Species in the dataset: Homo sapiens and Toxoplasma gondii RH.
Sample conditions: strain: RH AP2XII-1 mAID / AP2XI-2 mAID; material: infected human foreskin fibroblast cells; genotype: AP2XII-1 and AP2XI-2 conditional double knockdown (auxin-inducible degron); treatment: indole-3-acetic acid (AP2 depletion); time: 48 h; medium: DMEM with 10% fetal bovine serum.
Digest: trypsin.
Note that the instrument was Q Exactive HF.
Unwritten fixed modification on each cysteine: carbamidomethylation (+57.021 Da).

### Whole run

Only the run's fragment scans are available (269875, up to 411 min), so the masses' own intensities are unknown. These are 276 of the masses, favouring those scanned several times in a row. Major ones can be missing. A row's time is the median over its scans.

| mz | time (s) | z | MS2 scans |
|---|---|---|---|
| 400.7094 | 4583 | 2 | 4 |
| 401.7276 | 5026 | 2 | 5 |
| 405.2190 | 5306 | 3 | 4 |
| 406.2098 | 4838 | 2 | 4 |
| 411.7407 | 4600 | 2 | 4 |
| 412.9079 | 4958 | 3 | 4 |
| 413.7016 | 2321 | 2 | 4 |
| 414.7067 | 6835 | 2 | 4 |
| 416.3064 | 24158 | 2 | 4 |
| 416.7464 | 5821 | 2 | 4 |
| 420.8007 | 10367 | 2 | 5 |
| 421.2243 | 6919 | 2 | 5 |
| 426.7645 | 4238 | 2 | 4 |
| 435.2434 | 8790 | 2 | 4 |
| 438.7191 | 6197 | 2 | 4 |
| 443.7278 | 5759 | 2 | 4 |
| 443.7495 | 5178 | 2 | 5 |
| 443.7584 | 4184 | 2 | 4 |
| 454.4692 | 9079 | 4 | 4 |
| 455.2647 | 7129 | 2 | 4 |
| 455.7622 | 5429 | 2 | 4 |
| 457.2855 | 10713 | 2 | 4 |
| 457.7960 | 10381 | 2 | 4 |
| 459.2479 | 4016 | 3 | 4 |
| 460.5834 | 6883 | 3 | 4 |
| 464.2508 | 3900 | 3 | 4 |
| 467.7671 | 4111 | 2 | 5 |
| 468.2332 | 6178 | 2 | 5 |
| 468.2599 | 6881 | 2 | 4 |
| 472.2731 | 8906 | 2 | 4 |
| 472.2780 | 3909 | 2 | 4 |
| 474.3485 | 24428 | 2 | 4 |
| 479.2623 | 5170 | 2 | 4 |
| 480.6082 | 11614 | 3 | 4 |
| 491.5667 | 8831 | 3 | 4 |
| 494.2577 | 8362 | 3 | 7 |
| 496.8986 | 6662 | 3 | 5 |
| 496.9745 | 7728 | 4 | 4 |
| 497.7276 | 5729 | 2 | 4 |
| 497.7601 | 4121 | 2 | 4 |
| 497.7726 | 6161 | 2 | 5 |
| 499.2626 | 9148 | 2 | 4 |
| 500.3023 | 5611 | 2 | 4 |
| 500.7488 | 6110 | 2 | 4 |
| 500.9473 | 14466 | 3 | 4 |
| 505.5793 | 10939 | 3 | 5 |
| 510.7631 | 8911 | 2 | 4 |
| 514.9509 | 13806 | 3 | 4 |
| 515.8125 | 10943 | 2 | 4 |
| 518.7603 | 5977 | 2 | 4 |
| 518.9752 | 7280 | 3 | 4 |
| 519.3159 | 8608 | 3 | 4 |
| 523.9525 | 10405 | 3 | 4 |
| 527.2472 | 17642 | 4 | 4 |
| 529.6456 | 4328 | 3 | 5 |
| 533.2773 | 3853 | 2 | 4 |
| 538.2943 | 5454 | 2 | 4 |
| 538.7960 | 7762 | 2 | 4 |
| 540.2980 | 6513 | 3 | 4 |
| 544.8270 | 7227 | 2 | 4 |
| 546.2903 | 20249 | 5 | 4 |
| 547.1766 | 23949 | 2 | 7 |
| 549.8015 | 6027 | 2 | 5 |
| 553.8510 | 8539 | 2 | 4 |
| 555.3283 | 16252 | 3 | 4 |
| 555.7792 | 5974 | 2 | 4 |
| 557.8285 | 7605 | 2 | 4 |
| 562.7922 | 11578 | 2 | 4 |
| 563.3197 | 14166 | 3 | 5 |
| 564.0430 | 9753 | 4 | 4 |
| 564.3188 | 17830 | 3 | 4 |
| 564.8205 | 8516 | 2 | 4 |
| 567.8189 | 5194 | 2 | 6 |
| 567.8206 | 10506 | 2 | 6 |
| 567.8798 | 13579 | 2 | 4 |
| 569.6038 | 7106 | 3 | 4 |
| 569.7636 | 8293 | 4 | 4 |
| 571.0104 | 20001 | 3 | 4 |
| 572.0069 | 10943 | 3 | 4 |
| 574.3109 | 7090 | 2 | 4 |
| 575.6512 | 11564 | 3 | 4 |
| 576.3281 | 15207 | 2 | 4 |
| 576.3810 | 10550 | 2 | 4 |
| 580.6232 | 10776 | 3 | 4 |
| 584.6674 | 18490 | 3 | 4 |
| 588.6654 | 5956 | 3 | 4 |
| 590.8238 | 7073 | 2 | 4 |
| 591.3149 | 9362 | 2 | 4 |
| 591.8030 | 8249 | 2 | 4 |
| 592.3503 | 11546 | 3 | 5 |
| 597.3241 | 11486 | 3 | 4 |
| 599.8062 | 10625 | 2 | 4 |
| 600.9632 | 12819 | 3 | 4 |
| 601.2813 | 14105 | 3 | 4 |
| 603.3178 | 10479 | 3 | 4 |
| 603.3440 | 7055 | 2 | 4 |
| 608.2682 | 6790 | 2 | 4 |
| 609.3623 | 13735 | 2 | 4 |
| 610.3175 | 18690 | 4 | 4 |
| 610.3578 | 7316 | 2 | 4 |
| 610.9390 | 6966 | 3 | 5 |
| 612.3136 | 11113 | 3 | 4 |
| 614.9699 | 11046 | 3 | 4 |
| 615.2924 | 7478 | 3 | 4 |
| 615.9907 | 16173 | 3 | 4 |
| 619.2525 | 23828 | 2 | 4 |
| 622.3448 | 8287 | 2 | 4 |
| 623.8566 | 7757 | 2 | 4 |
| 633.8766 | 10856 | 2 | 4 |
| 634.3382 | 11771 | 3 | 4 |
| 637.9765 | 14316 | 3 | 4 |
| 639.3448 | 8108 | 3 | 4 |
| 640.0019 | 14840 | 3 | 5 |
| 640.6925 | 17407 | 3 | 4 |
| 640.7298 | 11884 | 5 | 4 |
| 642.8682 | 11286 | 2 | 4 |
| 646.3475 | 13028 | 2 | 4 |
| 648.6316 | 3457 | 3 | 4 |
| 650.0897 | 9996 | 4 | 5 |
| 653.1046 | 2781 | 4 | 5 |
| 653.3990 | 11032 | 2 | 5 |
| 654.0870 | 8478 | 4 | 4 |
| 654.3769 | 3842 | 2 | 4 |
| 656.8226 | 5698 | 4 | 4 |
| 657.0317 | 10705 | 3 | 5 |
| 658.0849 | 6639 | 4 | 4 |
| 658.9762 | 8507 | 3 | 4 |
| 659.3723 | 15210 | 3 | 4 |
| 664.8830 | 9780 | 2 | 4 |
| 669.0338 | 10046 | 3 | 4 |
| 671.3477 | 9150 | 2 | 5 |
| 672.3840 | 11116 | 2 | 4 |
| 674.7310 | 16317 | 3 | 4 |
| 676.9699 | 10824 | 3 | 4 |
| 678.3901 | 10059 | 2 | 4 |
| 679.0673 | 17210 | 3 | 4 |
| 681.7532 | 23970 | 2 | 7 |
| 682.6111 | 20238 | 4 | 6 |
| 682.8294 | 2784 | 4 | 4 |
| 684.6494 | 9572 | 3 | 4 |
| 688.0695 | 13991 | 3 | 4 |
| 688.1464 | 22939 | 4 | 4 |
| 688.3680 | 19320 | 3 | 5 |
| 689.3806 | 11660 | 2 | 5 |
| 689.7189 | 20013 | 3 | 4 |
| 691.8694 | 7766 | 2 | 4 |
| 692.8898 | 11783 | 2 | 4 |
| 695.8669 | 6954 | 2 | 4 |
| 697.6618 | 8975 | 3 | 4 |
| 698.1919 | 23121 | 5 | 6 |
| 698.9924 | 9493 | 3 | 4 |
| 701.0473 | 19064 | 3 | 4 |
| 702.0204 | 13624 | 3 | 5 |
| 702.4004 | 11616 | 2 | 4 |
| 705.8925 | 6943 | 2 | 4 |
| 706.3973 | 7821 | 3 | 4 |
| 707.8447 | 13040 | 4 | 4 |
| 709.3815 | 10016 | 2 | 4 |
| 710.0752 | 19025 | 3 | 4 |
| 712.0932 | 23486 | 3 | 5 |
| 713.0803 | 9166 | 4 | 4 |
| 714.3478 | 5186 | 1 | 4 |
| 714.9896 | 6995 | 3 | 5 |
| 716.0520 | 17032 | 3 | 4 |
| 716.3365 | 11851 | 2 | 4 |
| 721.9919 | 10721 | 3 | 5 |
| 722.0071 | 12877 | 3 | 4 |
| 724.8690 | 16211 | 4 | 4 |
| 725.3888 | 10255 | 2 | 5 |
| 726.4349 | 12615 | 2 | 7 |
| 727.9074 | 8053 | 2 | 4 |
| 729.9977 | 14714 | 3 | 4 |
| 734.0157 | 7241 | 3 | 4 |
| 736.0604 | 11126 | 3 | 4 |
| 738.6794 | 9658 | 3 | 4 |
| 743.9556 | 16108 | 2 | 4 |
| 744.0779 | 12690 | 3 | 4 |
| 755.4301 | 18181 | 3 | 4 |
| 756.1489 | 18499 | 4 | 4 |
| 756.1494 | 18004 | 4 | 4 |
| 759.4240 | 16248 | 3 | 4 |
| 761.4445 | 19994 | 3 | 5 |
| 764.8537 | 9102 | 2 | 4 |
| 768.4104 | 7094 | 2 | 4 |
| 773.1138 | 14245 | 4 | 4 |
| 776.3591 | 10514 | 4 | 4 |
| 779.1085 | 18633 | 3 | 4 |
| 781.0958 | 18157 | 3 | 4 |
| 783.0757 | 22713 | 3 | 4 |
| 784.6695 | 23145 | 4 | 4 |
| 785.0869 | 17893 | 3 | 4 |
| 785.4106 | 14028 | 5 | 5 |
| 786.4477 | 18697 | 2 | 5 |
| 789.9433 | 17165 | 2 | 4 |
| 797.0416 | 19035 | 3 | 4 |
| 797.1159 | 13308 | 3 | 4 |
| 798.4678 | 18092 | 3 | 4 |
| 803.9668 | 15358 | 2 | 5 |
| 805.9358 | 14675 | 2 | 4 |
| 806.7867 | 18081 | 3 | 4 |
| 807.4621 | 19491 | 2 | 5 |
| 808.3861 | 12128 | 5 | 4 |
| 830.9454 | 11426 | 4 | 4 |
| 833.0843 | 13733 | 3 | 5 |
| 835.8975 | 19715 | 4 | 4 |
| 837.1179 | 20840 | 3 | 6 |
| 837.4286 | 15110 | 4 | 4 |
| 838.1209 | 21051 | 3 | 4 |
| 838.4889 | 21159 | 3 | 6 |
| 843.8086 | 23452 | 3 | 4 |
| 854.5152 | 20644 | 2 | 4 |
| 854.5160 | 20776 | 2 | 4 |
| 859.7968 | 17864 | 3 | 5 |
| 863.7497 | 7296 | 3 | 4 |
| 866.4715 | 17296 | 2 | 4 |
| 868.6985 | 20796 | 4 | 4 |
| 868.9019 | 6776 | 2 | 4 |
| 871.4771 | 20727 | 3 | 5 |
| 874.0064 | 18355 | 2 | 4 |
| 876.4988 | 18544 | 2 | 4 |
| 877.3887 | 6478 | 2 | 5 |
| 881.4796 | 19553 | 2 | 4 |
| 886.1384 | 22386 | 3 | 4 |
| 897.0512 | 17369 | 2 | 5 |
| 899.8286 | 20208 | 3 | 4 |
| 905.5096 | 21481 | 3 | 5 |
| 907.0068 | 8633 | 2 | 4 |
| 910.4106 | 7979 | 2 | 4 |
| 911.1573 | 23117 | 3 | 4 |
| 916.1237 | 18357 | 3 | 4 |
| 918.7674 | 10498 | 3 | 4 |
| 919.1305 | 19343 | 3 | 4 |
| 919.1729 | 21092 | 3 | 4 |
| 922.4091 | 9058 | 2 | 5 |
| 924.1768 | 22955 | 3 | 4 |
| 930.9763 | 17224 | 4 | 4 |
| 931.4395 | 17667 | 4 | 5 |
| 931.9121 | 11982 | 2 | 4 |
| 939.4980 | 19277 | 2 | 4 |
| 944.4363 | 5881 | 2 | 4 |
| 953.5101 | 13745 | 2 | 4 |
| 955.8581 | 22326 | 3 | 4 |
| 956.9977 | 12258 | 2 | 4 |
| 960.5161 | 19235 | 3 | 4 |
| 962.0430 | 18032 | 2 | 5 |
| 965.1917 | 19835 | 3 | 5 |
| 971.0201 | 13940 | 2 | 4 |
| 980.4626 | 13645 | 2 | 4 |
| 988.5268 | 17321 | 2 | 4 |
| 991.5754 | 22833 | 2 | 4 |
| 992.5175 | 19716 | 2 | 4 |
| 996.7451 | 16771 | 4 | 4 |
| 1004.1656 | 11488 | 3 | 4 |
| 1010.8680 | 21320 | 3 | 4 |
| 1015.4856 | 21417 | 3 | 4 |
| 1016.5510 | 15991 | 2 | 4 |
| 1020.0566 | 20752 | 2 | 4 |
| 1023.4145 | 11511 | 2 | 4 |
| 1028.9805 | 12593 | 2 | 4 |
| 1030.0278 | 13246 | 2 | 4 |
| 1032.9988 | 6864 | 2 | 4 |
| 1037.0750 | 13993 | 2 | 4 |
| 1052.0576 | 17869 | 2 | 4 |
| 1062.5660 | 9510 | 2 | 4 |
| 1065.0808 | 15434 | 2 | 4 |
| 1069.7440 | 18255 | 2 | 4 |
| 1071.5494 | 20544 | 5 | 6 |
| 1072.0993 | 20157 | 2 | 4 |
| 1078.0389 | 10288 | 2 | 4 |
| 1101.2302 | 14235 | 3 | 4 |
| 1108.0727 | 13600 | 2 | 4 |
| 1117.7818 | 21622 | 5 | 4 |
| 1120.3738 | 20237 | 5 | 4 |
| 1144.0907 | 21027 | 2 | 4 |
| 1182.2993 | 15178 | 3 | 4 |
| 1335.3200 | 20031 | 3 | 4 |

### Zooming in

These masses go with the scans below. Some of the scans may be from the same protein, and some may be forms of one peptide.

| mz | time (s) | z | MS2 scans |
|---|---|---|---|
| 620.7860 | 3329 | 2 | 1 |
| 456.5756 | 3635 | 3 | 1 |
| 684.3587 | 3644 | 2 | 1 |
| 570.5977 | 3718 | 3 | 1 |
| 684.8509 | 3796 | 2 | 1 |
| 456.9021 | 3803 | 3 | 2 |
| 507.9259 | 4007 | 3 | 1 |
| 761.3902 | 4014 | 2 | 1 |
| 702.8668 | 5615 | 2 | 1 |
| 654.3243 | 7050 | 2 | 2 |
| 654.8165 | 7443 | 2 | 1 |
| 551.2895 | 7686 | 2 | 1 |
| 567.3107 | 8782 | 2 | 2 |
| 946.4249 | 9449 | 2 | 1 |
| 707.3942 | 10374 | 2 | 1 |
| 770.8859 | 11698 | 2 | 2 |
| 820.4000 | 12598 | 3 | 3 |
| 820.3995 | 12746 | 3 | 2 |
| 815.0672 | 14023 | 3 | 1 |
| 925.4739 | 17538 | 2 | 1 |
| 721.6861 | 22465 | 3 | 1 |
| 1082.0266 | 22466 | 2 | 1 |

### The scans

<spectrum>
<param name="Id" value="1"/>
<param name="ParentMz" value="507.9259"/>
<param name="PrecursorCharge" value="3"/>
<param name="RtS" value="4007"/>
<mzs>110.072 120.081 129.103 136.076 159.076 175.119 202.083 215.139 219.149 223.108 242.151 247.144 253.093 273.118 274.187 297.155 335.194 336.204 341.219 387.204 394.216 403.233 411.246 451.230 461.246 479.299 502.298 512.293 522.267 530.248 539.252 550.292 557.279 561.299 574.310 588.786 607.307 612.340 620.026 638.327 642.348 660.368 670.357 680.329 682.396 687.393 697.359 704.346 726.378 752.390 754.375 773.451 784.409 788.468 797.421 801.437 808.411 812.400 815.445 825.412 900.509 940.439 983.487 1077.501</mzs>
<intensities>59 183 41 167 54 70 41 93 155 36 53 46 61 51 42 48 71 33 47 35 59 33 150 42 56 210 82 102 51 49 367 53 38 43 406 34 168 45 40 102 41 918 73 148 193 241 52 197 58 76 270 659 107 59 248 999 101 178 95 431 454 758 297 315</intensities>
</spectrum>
Plausible peptides: {"FVVVHDAFGSQSTK": "very likely"}
Labelled peaks: 110.072 = immonium H, 120.081 = immonium F, 129.103 = y(1)-H2O+, 219.149 = a(2)+, 247.144 = b(2)+, 273.118 = int. GSQ, 335.194 = y(3)+, 336.204 = int. VVH, 451.230 = int. VVHD, 530.248 = y(10)-H2O++, 539.252 = y(10)++, 550.292 = y(5)+, 588.786 = y(11)++, 607.307 = y(6)+, 638.327 = y(12)++, 754.375 = y(7)+, 825.412 = y(8)+, 940.439 = y(9)+, 1077.501 = y(10)+

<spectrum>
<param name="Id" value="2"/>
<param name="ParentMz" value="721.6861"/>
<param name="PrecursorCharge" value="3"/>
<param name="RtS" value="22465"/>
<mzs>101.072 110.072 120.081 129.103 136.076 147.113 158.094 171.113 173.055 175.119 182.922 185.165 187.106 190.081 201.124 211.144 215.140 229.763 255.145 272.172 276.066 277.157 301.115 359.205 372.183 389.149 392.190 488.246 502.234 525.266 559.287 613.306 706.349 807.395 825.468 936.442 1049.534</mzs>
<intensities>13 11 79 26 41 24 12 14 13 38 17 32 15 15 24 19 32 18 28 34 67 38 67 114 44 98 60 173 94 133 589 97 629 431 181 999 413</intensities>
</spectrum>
Plausible peptides: {"GDQVNVICDILETFAESPR": "near certain"}
Labelled peaks: 101.072 = immonium Q, 120.081 = immonium F, 158.094 = y(1)-NH3+, 173.055 = b(2)+, 175.119 = y(1)+, 255.145 = y(2)-NH3+, 272.172 = y(2)+, 276.066 = int. CD, 301.115 = b(3)+, 359.205 = y(3)+, 389.149 = int. ICD, 488.246 = y(4)+, 502.234 = int. ICDI, 525.266 = y(9)++, 559.287 = y(5)+, 706.349 = y(6)+, 807.395 = y(7)+, 936.442 = y(8)+, 1049.534 = y(9)+

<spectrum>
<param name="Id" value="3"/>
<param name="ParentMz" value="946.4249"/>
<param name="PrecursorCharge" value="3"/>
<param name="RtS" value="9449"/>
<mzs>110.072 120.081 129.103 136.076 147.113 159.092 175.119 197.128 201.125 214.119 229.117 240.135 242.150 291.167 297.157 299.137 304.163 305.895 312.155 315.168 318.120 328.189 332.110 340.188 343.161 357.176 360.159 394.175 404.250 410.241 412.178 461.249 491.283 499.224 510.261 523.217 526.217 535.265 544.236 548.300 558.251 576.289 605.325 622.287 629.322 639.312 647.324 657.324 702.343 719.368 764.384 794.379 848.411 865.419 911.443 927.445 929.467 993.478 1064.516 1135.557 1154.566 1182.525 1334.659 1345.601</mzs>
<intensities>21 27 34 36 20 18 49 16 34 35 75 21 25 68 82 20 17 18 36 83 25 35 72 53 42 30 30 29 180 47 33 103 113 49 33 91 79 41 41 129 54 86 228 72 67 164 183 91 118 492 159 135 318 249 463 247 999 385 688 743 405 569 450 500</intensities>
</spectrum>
Plausible peptides: {"GPAAIEECCN(deam)WFHKRMEELNSEK via the M+1 peak": "long shot", "GPAAIEECCNWFHKRMEELNSEK via the M+2 peak": "long shot"}
Either deamidation, or the instrument picked a heavier isotope.
Labelled peaks (top candidate): 110.072 = immonium H, 120.081 = immonium F, 129.103 = y(1)-H2O+, 147.113 = y(1)+, 159.092 = immonium W, 297.157 = b(4)+, 410.241 = b(5)+, 702.343 = y(6)-NH3+, 719.368 = y(6)+, 848.411 = y(7)+, 1135.557 = y(9)+, 1345.601 = b(22)++

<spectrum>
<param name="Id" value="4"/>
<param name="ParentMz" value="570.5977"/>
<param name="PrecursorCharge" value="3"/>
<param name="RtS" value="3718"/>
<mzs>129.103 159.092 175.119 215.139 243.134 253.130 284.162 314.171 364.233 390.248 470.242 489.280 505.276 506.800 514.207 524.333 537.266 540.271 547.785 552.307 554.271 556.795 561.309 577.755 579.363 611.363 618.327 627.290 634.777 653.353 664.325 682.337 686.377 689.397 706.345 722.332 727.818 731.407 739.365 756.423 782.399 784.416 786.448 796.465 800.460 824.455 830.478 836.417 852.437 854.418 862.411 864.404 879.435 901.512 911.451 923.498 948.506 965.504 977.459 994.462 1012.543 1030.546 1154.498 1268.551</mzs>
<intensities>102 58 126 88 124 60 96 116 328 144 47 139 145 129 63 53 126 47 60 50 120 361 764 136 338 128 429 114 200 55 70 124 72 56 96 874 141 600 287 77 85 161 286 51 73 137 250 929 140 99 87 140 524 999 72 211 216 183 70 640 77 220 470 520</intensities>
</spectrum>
Plausible peptides: {"GVVWNCDCTLDSKR": "near certain"}
Labelled peaks: 129.103 = a(2)+, 159.092 = immonium W, 175.119 = y(1)+, 390.248 = y(3)+, 505.276 = y(4)+, 577.755 = y(9)++, 634.777 = y(10)++, 727.818 = y(11)++, 862.411 = y(7)-NH3+, 879.435 = y(7)+, 977.459 = y(8)-NH3+, 994.462 = y(8)+, 1154.498 = y(9)+, 1268.551 = y(10)+

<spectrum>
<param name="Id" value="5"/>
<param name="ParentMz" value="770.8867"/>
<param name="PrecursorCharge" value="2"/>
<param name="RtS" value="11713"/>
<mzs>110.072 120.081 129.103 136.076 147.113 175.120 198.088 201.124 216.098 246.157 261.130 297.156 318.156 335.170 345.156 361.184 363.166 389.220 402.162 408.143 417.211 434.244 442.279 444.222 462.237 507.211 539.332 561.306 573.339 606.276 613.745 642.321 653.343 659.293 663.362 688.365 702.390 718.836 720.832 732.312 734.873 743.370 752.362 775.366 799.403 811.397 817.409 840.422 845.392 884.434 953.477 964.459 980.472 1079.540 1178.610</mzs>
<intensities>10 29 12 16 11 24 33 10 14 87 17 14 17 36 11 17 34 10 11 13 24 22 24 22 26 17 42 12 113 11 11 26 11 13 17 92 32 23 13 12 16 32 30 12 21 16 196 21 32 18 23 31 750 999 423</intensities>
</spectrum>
Plausible peptides: {"GSAFVVYEDVLDAR": "near certain"}
Labelled peaks: 120.081 = immonium F, 136.076 = immonium Y, 175.120 = y(1)+, 198.088 = b(3)-H2O+, 216.098 = b(3)+, 246.157 = y(2)+, 335.170 = a(4)+, 345.156 = b(4)-H2O+, 361.184 = y(3)+, 363.166 = b(4)+, 408.143 = int. YED, 434.244 = a(5)+, 444.222 = b(5)-H2O+, 462.237 = b(5)+, 507.211 = int. VYED, 561.306 = b(6)+, 573.339 = y(5)+, 688.365 = y(6)+, 799.403 = y(7)-H2O+, 817.409 = y(7)+, 980.472 = y(8)+, 1079.540 = y(9)+, 1178.610 = y(10)+

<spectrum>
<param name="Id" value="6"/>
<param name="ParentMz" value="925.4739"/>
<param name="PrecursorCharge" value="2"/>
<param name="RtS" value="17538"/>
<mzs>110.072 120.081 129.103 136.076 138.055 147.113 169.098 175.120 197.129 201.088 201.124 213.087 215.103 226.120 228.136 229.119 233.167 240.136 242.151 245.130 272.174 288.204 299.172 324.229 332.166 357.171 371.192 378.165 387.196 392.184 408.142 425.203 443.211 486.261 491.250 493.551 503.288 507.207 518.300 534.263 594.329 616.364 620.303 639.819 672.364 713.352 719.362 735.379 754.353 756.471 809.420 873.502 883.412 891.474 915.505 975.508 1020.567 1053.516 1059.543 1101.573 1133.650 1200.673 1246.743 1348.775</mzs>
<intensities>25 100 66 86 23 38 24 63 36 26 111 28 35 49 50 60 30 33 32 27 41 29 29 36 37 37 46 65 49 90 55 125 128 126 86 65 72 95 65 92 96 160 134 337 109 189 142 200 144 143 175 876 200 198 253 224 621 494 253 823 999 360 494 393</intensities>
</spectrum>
Plausible peptides: unknown

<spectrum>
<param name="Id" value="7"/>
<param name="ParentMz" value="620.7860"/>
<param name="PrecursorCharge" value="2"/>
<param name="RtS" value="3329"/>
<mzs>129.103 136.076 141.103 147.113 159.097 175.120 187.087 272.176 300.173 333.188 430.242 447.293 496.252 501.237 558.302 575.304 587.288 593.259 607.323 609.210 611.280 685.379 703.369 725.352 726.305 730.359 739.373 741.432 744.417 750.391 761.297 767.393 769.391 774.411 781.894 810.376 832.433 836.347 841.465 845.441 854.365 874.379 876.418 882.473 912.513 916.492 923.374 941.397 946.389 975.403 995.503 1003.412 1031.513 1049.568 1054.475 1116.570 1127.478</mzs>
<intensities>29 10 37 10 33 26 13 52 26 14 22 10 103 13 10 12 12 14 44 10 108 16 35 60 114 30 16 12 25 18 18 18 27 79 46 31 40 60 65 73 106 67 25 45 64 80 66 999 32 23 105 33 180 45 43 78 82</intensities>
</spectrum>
Plausible peptides: {"LWSQDDYASR": "near certain"}
Labelled peaks: 136.076 = immonium Y, 175.120 = y(1)+, 272.176 = a(2)+, 300.173 = b(2)+, 333.188 = y(3)+, 496.252 = y(4)+, 611.280 = y(5)+, 726.305 = y(6)+, 836.347 = y(7)-H2O+, 854.365 = y(7)+, 941.397 = y(8)+, 1127.478 = y(9)+

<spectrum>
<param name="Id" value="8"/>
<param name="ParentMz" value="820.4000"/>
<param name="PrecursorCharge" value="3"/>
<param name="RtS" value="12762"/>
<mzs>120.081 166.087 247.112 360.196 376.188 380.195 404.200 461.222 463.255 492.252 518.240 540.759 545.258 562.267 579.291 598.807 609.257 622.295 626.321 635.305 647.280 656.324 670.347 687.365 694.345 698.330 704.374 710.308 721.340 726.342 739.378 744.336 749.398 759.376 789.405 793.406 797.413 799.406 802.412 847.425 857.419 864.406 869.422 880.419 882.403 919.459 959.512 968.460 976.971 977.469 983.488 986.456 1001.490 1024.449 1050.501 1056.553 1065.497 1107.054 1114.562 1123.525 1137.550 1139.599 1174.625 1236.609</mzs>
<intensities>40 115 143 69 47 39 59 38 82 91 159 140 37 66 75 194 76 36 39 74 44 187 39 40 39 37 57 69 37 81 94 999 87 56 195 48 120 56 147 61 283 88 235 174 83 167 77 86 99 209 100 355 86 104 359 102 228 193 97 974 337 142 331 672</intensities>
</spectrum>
Plausible peptides: {"VM(ox)IFDVCTGAIIHEIPEGGPCK": "near certain"}
Labelled peaks: 120.081 = immonium F, 247.112 = b(2)+, 360.196 = b(3)+, 376.188 = int. IFD, 380.195 = int. IHE, 404.200 = y(3)+, 461.222 = y(4)+, 518.240 = y(5)+, 562.267 = y(10)++, 622.295 = b(5)+, 647.280 = y(6)+, 739.378 = y(14)++, 744.336 = y(7)+, 857.419 = y(8)+, 919.459 = y(17)++, 968.460 = y(9)-H2O+, 976.971 = y(18)++, 977.469 = y(18)++ isotope, 986.456 = y(9)+, 1050.501 = y(19)++, 1107.054 = y(20)++, 1123.525 = y(10)+, 1236.609 = y(11)+

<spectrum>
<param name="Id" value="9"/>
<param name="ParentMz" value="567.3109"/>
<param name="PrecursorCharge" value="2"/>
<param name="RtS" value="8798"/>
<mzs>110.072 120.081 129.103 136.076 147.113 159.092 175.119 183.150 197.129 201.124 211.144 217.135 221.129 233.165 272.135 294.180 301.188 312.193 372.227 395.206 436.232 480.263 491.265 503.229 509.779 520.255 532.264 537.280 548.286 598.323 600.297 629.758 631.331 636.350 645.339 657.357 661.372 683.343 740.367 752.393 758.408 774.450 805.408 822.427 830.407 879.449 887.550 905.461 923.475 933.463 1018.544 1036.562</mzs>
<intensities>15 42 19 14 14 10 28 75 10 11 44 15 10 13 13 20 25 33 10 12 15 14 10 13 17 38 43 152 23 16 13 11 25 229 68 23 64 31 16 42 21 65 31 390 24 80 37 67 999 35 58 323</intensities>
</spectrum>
Plausible peptides: {"PLTWVTFNR": "near certain"}
Labelled peaks: 120.081 = immonium F, 159.092 = immonium W, 175.119 = y(1)+, 183.150 = a(2)+, 201.124 = int. VT, 211.144 = b(2)+, 272.135 = y(2)-NH3+, 294.180 = b(3)-H2O+, 312.193 = b(3)+, 436.232 = y(3)+, 480.263 = b(4)-H2O+, 509.779 = y(8)-H2O++, 520.255 = y(4)-NH3+, 537.280 = y(4)+, 636.350 = y(5)+, 805.408 = y(6)-NH3+, 822.427 = y(6)+, 905.461 = y(7)-H2O+, 923.475 = y(7)+, 1018.544 = y(8)-H2O+, 1036.562 = y(8)+

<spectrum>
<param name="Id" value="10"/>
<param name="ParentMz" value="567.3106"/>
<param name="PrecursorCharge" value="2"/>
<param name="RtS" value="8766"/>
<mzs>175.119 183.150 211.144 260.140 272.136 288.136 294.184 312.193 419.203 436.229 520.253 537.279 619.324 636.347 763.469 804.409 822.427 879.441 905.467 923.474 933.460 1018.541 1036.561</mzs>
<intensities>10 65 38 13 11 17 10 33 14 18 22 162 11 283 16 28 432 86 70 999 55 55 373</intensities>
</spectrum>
Same precursor as scan 9. Shared peaks include that scan's b(3)+, y(1)+, y(3)+, y(4)+, y(5)+, y(6)+, y(7)+ and y(8)+.
Plausible peptides: {"PLTWVTFNR": "near certain"}
Labelled peaks: 175.119 = y(1)+, 183.150 = a(2)+, 211.144 = b(2)+, 260.140 = y(4)-H2O++, 272.136 = y(2)-NH3+, 288.136 = int. TW, 294.184 = b(3)-H2O+, 312.193 = b(3)+, 419.203 = y(3)-NH3+, 436.229 = y(3)+, 520.253 = y(4)-NH3+, 537.279 = y(4)+, 619.324 = y(5)-NH3+, 636.347 = y(5)+, 804.409 = y(6)-H2O+, 822.427 = y(6)+, 905.467 = y(7)-H2O+, 923.474 = y(7)+, 1018.541 = y(8)-H2O+, 1036.561 = y(8)+

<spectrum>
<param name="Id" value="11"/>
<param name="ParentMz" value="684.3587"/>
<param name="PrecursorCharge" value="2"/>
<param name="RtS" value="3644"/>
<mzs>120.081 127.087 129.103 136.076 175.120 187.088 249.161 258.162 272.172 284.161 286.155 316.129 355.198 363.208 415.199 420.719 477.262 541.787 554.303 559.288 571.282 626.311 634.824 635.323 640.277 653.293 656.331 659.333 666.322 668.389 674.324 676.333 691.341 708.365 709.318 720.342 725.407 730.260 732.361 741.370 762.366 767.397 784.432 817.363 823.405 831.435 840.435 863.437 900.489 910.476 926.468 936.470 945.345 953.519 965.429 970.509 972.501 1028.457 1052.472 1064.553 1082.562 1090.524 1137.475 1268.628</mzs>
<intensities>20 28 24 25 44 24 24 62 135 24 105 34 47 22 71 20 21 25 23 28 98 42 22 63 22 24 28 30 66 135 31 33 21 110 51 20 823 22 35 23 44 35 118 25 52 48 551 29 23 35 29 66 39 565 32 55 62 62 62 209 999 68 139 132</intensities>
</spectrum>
Plausible peptides: {"VWELDGPNGKPR": "near certain"}
Labelled peaks: 175.120 = y(1)+, 258.162 = a(2)+, 272.172 = y(2)+, 286.155 = b(2)+, 316.129 = int. WE, 363.208 = y(7)++, 415.199 = b(3)+, 420.719 = y(8)++, 477.262 = y(9)++, 541.787 = y(10)++, 554.303 = y(5)-NH3+, 626.311 = y(11)-NH3++, 634.824 = y(11)++, 668.389 = y(6)+, 725.407 = y(7)+, 823.405 = y(8)-NH3+, 840.435 = y(8)+, 953.519 = y(9)+, 1064.553 = y(10)-H2O+, 1082.562 = y(10)+

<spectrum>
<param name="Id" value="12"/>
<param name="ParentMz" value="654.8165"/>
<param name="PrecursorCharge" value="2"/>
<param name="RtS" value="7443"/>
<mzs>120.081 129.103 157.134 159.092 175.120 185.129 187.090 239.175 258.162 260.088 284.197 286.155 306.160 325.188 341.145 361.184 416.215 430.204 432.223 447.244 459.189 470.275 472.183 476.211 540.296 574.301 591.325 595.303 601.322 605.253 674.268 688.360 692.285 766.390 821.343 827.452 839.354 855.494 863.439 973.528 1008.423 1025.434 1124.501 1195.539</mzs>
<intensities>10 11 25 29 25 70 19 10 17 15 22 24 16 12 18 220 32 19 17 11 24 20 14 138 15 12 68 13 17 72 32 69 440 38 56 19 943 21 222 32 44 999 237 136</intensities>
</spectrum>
Plausible peptides: {"LAVWFSEN(deam)GER": "near certain"}
Labelled peaks: 120.081 = immonium F, 157.134 = a(2)+, 159.092 = immonium W, 175.120 = y(1)+, 185.129 = b(2)+, 284.197 = b(3)+, 286.155 = y(2)-H2O+, 361.184 = y(3)+, 470.275 = b(4)+, 476.211 = y(4)+, 605.253 = y(5)+, 674.268 = y(6)-H2O+, 692.285 = y(6)+, 821.343 = y(7)-H2O+, 839.354 = y(7)+, 1025.434 = y(8)+, 1124.501 = y(9)+, 1195.539 = y(10)+

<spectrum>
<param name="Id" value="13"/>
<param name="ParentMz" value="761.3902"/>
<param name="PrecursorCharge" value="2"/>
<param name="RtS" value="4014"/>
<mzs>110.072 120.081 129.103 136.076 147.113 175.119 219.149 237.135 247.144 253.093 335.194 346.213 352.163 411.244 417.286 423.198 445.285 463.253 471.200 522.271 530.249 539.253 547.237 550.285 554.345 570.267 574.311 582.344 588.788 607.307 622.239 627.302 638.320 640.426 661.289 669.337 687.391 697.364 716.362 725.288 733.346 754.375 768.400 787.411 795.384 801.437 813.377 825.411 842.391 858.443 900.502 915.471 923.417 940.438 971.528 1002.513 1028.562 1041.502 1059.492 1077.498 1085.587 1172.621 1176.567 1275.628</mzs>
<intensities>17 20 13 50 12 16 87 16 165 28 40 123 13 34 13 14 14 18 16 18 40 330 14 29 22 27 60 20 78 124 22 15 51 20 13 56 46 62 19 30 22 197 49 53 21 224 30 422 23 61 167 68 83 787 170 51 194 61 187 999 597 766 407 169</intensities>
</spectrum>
The same neutral mass as scan 1, at another charge and at about the same time. Recurring here: scan 1's y(6)+, y(7)+, y(8)+, y(9)+, y(10)+, y(10)++, y(11)++ and y(12)++.
Plausible peptides: {"FVVVHDAFGSQSTK": "near certain"}
Labelled peaks: 110.072 = immonium H, 120.081 = immonium F, 129.103 = y(1)-H2O+, 147.113 = y(1)+, 219.149 = a(2)+, 237.135 = int. VH, 247.144 = b(2)+, 253.093 = int. HD, 335.194 = y(3)+, 346.213 = b(3)+, 352.163 = int. VHD, 417.286 = a(4)+, 423.198 = int. VHDA, 445.285 = b(4)+, 463.253 = y(4)+, 471.200 = int. HDAF, 530.249 = y(10)-H2O++, 539.253 = y(10)++, 550.285 = y(5)+, 554.345 = a(5)+, 582.344 = b(5)+, 588.788 = y(11)++, 607.307 = y(6)+, 638.320 = y(12)++, 697.364 = b(6)+, 754.375 = y(7)+, 768.400 = b(7)+, 825.411 = y(8)+, 915.471 = b(8)+, 923.417 = y(9)-NH3+, 940.438 = y(9)+, 1059.492 = y(10)-H2O+, 1077.498 = y(10)+, 1176.567 = y(11)+, 1275.628 = y(12)+
Probable co-eluting peptide: DAYSGGAVNLYHVR, 2+, precursor 761.38. Ions: 175.119 = y(1)+, 411.244 = y(3)+, 574.311 = y(4)+, 687.391 = y(5)+, 801.437 = y(6)+, 900.502 = y(7)+, 1028.562 = y(9)+, 1085.587 = y(10)+, 1172.621 = y(11)+

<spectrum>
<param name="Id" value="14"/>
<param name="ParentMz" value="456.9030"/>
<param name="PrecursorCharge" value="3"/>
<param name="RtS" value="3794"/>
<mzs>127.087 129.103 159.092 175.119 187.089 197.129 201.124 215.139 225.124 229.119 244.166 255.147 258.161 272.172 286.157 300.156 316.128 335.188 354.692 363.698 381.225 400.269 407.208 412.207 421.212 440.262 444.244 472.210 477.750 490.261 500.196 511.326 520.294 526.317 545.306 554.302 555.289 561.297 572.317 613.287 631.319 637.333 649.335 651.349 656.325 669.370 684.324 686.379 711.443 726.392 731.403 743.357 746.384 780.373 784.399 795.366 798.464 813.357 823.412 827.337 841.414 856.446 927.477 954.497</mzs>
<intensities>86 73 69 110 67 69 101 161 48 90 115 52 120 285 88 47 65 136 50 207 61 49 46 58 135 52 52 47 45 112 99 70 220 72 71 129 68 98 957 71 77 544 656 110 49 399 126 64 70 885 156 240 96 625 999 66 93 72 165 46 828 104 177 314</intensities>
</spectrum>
Against scan 11, the neutral mass is about 0.98 Da heavier. Recurring here: that scan's b(2)+, y(1)+ and y(2)+. Shifted by that mass, divided by the ion's charge: scan 11's y(6)+ to 669.370, y(7)+ to 726.392, y(7)++ to 363.698, y(8)+ to 841.414, y(8)++ to 421.212.
Plausible peptides: {"VWELDGPN(deam)GKPR": "very likely"}
Labelled peaks: 159.092 = immonium W, 175.119 = y(1)+, 201.124 = int. LD-CO, 229.119 = int. LD, 255.147 = y(2)-NH3+, 258.161 = a(2)+, 272.172 = y(2)+, 286.157 = b(2)+, 316.128 = int. WE, 335.188 = y(6)++, 363.698 = y(7)++, 400.269 = y(3)+, 412.207 = y(8)-H2O++, 421.212 = y(8)++, 440.262 = y(4)-NH3+, 477.750 = y(9)++, 555.289 = y(5)-NH3+, 572.317 = y(5)+, 669.370 = y(6)+, 726.392 = y(7)+, 823.412 = y(8)-H2O+, 841.414 = y(8)+, 954.497 = y(9)+

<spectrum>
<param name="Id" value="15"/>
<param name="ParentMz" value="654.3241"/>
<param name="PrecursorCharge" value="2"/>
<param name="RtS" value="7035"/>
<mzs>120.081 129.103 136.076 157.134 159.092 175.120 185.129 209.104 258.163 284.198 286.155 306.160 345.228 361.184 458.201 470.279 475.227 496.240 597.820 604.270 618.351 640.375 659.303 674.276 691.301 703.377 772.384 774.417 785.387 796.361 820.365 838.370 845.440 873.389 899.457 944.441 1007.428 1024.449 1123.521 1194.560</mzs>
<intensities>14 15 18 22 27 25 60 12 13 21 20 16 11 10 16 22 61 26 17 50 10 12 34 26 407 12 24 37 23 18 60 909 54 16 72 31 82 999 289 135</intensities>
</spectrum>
Against scan 12, this peptide measures about 0.98 Da lighter. Recurring here: scan 12's b(2)+, b(3)+, b(4)+, y(1)+ and y(3)+. Moved by the same mass: scan 12's y(4)+ to 475.227, y(5)+ to 604.270, y(6)+ to 691.301, y(7)+ to 838.370, y(8)+ to 1024.449.
Plausible peptides: {"LAVWFSENGER": "near certain"}
Labelled peaks: 120.081 = immonium F, 157.134 = a(2)+, 159.092 = immonium W, 175.120 = y(1)+, 185.129 = b(2)+, 284.198 = b(3)+, 286.155 = y(2)-H2O+, 361.184 = y(3)+, 458.201 = y(4)-NH3+, 470.279 = b(4)+, 475.227 = y(4)+, 604.270 = y(5)+, 674.276 = y(6)-NH3+, 691.301 = y(6)+, 820.365 = y(7)-H2O+, 838.370 = y(7)+, 1007.428 = y(8)-NH3+, 1024.449 = y(8)+, 1123.521 = y(9)+, 1194.560 = y(10)+

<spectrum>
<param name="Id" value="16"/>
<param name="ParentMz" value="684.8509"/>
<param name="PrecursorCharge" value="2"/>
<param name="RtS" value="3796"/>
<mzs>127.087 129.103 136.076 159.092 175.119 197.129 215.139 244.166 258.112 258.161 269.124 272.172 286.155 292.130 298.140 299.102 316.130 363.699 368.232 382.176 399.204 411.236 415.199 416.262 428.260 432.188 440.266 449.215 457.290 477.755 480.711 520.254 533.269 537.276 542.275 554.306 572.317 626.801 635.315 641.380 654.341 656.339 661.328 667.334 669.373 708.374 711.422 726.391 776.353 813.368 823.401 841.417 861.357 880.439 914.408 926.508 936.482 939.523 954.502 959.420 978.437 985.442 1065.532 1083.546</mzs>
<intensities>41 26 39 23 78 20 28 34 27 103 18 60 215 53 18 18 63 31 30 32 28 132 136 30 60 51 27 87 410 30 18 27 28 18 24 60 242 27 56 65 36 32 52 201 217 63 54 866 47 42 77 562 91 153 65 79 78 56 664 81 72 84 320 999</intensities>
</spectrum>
The same neutral mass as scan 14, at another charge and at about the same time. The peaks in common include scan 14's y(2)+, y(5)+, y(6)+, y(7)+, y(7)++, y(8)+, y(9)+ and y(9)++.
Plausible peptides: {"VWELDGPN(deam)GKPR": "near certain"}
Labelled peaks: 159.092 = immonium W, 175.119 = y(1)+, 258.161 = a(2)+, 272.172 = y(2)+, 286.155 = b(2)+, 316.130 = int. WE, 363.699 = y(7)++, 415.199 = b(3)+, 440.266 = y(4)-NH3+, 457.290 = y(4)+, 477.755 = y(9)++, 533.269 = y(10)-H2O++, 542.275 = y(10)++, 572.317 = y(5)+, 626.801 = y(11)-NH3++, 635.315 = y(11)++, 669.373 = y(6)+, 726.391 = y(7)+, 823.401 = y(8)-H2O+, 841.417 = y(8)+, 954.502 = y(9)+, 1065.532 = y(10)-H2O+, 1083.546 = y(10)+

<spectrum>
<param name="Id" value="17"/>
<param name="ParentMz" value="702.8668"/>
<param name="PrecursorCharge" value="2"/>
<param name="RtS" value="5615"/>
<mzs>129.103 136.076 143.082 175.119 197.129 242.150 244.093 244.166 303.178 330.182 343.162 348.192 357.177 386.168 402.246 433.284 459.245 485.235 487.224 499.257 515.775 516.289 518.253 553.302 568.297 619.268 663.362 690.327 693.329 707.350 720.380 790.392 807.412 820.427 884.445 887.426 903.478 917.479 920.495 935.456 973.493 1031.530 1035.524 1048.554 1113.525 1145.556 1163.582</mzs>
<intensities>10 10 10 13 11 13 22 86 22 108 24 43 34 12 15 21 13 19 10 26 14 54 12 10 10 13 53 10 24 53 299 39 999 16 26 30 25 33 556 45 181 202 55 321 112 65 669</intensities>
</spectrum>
Plausible peptides: {"AAVDQLSGFNVAGR": "near certain"}
Labelled peaks: 143.082 = b(2)+, 175.119 = y(1)+, 242.150 = b(3)+, 244.093 = int. DQ, 303.178 = y(3)+, 343.162 = int. VDQ, 357.177 = b(4)+, 402.246 = y(4)+, 485.235 = b(5)+, 515.775 = y(10)-H2O++, 516.289 = y(5)+, 663.362 = y(6)+, 720.380 = y(7)+, 790.392 = y(8)-NH3+, 807.412 = y(8)+, 920.495 = y(9)+, 1031.530 = y(10)-NH3+, 1048.554 = y(10)+, 1163.582 = y(11)+

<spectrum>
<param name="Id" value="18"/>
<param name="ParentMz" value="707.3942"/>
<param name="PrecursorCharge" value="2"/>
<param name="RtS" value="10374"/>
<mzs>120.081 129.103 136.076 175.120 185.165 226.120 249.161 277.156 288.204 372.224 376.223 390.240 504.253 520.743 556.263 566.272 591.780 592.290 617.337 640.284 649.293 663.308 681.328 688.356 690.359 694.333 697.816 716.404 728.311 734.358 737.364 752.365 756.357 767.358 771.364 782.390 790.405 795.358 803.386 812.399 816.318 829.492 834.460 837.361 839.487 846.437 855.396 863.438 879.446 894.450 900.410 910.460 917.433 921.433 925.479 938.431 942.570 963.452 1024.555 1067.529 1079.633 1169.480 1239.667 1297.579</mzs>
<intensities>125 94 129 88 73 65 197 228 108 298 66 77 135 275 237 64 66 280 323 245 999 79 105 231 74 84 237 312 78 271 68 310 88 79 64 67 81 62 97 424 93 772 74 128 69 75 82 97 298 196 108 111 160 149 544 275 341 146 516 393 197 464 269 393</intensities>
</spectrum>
Plausible peptides: {"YLIVLYYNPQK": "near certain"}
Labelled peaks: 129.103 = y(1)-H2O+, 136.076 = immonium Y, 249.161 = a(2)+, 277.156 = b(2)+, 372.224 = y(3)+, 376.223 = int. VLY, 390.240 = b(3)+, 795.358 = y(6)-NH3+, 812.399 = y(6)+, 925.479 = y(7)+, 1024.555 = y(8)+

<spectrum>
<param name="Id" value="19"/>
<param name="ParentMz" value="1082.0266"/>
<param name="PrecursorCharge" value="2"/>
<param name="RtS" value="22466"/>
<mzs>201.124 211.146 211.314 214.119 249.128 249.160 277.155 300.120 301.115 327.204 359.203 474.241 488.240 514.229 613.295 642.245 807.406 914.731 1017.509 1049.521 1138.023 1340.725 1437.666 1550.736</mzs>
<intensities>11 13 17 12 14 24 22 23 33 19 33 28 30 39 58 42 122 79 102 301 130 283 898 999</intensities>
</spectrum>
Same neutral mass as scan 2, at another charge and at about the same time. The peaks in common include that scan's b(3)+, y(3)+, y(4)+, y(7)+ and y(9)+.
Plausible peptides: {"GDQVNVICDILETFAESPR": "very likely"}
Labelled peaks: 214.119 = int. VN, 301.115 = b(3)+, 327.204 = int. NVI, 359.203 = y(3)+, 488.240 = y(4)+, 514.229 = b(5)+, 613.295 = b(6)+, 807.406 = y(7)+, 1049.521 = y(9)+, 1437.666 = y(12)+, 1550.736 = y(13)+

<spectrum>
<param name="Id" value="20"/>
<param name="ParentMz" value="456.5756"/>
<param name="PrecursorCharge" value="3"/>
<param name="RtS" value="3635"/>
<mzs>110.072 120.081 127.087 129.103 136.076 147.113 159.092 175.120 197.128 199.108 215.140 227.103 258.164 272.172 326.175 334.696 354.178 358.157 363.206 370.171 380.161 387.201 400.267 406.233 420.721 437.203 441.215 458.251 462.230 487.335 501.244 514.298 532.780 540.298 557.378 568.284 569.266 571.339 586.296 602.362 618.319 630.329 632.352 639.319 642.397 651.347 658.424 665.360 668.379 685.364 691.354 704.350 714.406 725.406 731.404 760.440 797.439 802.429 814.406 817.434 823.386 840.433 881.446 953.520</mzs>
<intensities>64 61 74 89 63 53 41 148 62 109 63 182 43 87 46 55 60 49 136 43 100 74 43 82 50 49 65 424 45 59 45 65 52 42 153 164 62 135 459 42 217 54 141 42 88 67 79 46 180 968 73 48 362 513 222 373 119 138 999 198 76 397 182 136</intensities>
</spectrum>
Same neutral mass as scan 11, in a different charge state and at about the same time. Recurring here: scan 11's y(1)+, y(2)+, y(6)+, y(7)+, y(7)++, y(8)+, y(8)++ and y(9)+.
Plausible peptides: {"VWELDGPNGKPR": "near certain"}
Labelled peaks: 159.092 = immonium W, 175.120 = y(1)+, 258.164 = a(2)+, 272.172 = y(2)+, 334.696 = y(6)++, 363.206 = y(7)++, 387.201 = a(3)+, 400.267 = y(3)+, 420.721 = y(8)++, 532.780 = y(10)-H2O++, 668.379 = y(6)+, 725.406 = y(7)+, 840.433 = y(8)+, 953.520 = y(9)+

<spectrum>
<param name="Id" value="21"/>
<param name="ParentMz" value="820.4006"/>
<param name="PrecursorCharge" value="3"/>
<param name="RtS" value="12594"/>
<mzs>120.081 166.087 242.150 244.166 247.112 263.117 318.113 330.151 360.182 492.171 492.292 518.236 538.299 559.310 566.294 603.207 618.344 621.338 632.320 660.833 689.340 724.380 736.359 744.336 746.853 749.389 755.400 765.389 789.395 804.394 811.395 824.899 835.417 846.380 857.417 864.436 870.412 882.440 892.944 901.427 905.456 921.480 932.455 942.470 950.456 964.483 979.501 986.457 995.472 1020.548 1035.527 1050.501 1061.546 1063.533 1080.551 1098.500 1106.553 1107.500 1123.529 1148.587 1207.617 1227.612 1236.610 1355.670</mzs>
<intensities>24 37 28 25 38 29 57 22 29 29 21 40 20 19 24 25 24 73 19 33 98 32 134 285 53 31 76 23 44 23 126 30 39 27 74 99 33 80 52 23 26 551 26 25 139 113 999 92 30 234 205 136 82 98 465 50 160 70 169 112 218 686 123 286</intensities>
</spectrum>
Same precursor as scan 8, but 3 min earlier. Recurring here: scan 8's b(2)+, y(5)+, y(7)+, y(8)+, y(9)+, y(10)+, y(11)+ and y(19)++.
Plausible peptides: {"VM(ox)IFDVCTGAIIHEIPEGGPCK": "very likely"}
Labelled peaks: 120.081 = immonium F, 247.112 = b(2)+, 518.236 = y(5)+, 744.336 = y(7)+, 857.417 = y(8)+, 986.457 = y(9)+, 1050.501 = y(19)++, 1123.529 = y(10)+, 1236.610 = y(11)+
Probable co-eluting peptide: AVLQFTPASWTYVR, 2+, precursor 819.94. Ions: 538.299 = y(4)+, 724.380 = y(5)+, 979.501 = y(8)+, 1080.551 = y(9)+, 1227.612 = y(10)+, 1355.670 = y(11)+

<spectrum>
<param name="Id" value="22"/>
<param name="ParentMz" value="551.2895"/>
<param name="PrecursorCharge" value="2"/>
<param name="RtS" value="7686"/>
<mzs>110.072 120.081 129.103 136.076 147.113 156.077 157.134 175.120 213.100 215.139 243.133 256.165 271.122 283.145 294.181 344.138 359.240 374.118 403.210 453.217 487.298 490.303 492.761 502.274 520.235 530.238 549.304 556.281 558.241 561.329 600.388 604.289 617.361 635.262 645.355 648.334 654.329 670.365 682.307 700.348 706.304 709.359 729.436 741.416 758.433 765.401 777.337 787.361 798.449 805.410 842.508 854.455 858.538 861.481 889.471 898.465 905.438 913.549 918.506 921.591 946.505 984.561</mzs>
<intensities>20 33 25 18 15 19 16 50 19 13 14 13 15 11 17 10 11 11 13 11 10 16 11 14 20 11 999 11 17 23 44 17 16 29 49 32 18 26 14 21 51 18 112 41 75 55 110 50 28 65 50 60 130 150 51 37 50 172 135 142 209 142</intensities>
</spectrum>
Plausible peptides: {"MRPLFLMGH": "near certain"}
Labelled peaks: 110.072 = immonium H, 120.081 = immonium F, 156.077 = y(1)+, 213.100 = y(2)+, 271.122 = b(2)-NH3+, 344.138 = y(3)+, 604.289 = y(5)+, 617.361 = a(5)+, 645.355 = b(5)+, 741.416 = b(6)-NH3+, 758.433 = b(6)+, 861.481 = a(7)+, 889.471 = b(7)+, 918.506 = a(8)+, 946.505 = b(8)+

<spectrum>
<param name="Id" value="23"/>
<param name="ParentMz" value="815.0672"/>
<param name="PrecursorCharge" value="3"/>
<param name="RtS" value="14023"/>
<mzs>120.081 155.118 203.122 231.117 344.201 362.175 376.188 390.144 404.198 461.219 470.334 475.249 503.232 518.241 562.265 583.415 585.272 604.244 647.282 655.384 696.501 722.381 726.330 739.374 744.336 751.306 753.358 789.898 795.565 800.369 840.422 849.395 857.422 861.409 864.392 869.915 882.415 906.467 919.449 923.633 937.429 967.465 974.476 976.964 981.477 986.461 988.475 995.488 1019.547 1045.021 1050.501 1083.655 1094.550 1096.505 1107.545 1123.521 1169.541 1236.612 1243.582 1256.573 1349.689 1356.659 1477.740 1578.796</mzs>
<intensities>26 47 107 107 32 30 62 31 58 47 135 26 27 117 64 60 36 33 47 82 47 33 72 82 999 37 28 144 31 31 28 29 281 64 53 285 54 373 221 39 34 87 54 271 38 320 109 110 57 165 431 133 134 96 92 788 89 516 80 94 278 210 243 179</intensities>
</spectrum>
Relative to scan 8, the neutral mass is about 16.00 Da lighter. The peaks in common include that scan's y(9)+, y(10)+, y(10)++, y(11)+, y(14)++, y(17)++, y(18)++ and y(19)++. Moved by the same mass: scan 8's b(2)+ to 231.117, b(3)+ to 344.201.
Plausible peptides: {"VMIFDVCTGAIIHEIPEGGPCK": "near certain"}
Labelled peaks: 120.081 = immonium F, 203.122 = a(2)+, 231.117 = b(2)+, 344.201 = b(3)+, 376.188 = int. IFD, 390.144 = int. CTGA, 404.198 = y(3)+, 461.219 = y(4)+, 518.241 = y(5)+, 562.265 = y(10)++, 647.282 = y(6)+, 726.330 = y(7)-H2O+, 739.374 = y(14)++, 744.336 = y(7)+, 789.898 = y(15)++, 857.422 = y(8)+, 861.409 = y(16)-NH3++, 869.915 = y(16)++, 919.449 = y(17)++, 976.964 = y(18)++, 986.461 = y(9)+, 1050.501 = y(19)++, 1123.521 = y(10)+, 1236.612 = y(11)+, 1349.689 = y(12)+, 1477.740 = y(14)+, 1578.796 = y(15)+

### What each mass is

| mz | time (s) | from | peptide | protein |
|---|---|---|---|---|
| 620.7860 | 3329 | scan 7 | LWSQDDYASR | Eukaryotic translation initiation factor 3 subunit I (B9PTM0) |
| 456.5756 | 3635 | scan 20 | VWELDGPNGKPR | Eukaryotic translation initiation factor 3 subunit I (B9PTM0) |
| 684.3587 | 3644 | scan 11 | VWELDGPNGKPR | Eukaryotic translation initiation factor 3 subunit I (B9PTM0) |
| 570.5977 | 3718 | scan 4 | GVVWNCDCTLDSKR | Eukaryotic translation initiation factor 3 subunit I (B9PTM0) |
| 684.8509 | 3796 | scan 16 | VWELDGPN(deam)GKPR | Eukaryotic translation initiation factor 3 subunit I (B9PTM0) |
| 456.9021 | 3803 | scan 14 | VWELDGPN(deam)GKPR | Eukaryotic translation initiation factor 3 subunit I (B9PTM0) |
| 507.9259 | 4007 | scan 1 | FVVVHDAFGSQSTK | Eukaryotic translation initiation factor 3 subunit I (B9PTM0) |
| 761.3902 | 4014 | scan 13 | FVVVHDAFGSQSTK | Eukaryotic translation initiation factor 3 subunit I (B9PTM0) |
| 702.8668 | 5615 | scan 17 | AAVDQLSGFNVAGR | Putative pre-mRNA branch site protein p14 (B9PZ37) |
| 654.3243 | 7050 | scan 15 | LAVWFSENGER | Eukaryotic translation initiation factor 3 subunit I (B9PTM0) |
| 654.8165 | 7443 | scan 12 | LAVWFSEN(deam)GER | Eukaryotic translation initiation factor 3 subunit I (B9PTM0) |
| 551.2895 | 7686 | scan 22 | MRPLFLMGH | Eukaryotic translation initiation factor 3 subunit I (B9PTM0) |
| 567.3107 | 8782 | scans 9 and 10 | PLTWVTFNR | Eukaryotic translation initiation factor 3 subunit I (B9PTM0) |
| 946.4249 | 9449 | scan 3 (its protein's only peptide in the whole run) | GPAAIEECCN(deam)WFHKRMEELNSEK via the M+1 peak (only a guess) | AGL, if the peptide is right (rests on one peptide) |
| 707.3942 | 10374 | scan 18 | YLIVLYYNPQK | Putative pre-mRNA branch site protein p14 (B9PZ37) |
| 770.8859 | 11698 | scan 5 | GSAFVVYEDVLDAR | Putative pre-mRNA branch site protein p14 (B9PZ37) |
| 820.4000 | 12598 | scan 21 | VM(ox)IFDVCTGAIIHEIPEGGPCK | Eukaryotic translation initiation factor 3 subunit I (B9PTM0) |
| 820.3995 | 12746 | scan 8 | VM(ox)IFDVCTGAIIHEIPEGGPCK | Eukaryotic translation initiation factor 3 subunit I (B9PTM0) |
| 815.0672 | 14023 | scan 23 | VMIFDVCTGAIIHEIPEGGPCK | Eukaryotic translation initiation factor 3 subunit I (B9PTM0) |
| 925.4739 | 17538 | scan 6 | not assigned | - |
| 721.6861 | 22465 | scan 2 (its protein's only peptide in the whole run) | GDQVNVICDILETFAESPR | HEAT repeat-containing protein (V5AWP5) (rests on one peptide) |
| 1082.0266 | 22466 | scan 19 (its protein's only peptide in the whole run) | GDQVNVICDILETFAESPR | HEAT repeat-containing protein (V5AWP5) (rests on one peptide) |

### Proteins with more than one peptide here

- Scans 1, 4, 7, 8, 9, 10, 11, 12, 13, 14, 15, 16, 20, 21, 22 and 23: 8 peptides of Eukaryotic translation initiation factor 3 subunit I (BN1205_083580, B9PTM0, Toxoplasma gondii). These scans cover residues 1-9, 12-20, 34-44, 53-66, 76-97, 111-124, 128-139 and 141-150 of its 335 residues.
- Scans 5, 17 and 18: 3 peptides of Putative pre-mRNA branch site protein p14 (BN1205_106330, B9PZ37, Toxoplasma gondii). These scans cover residues 91-129 of its 156 residues.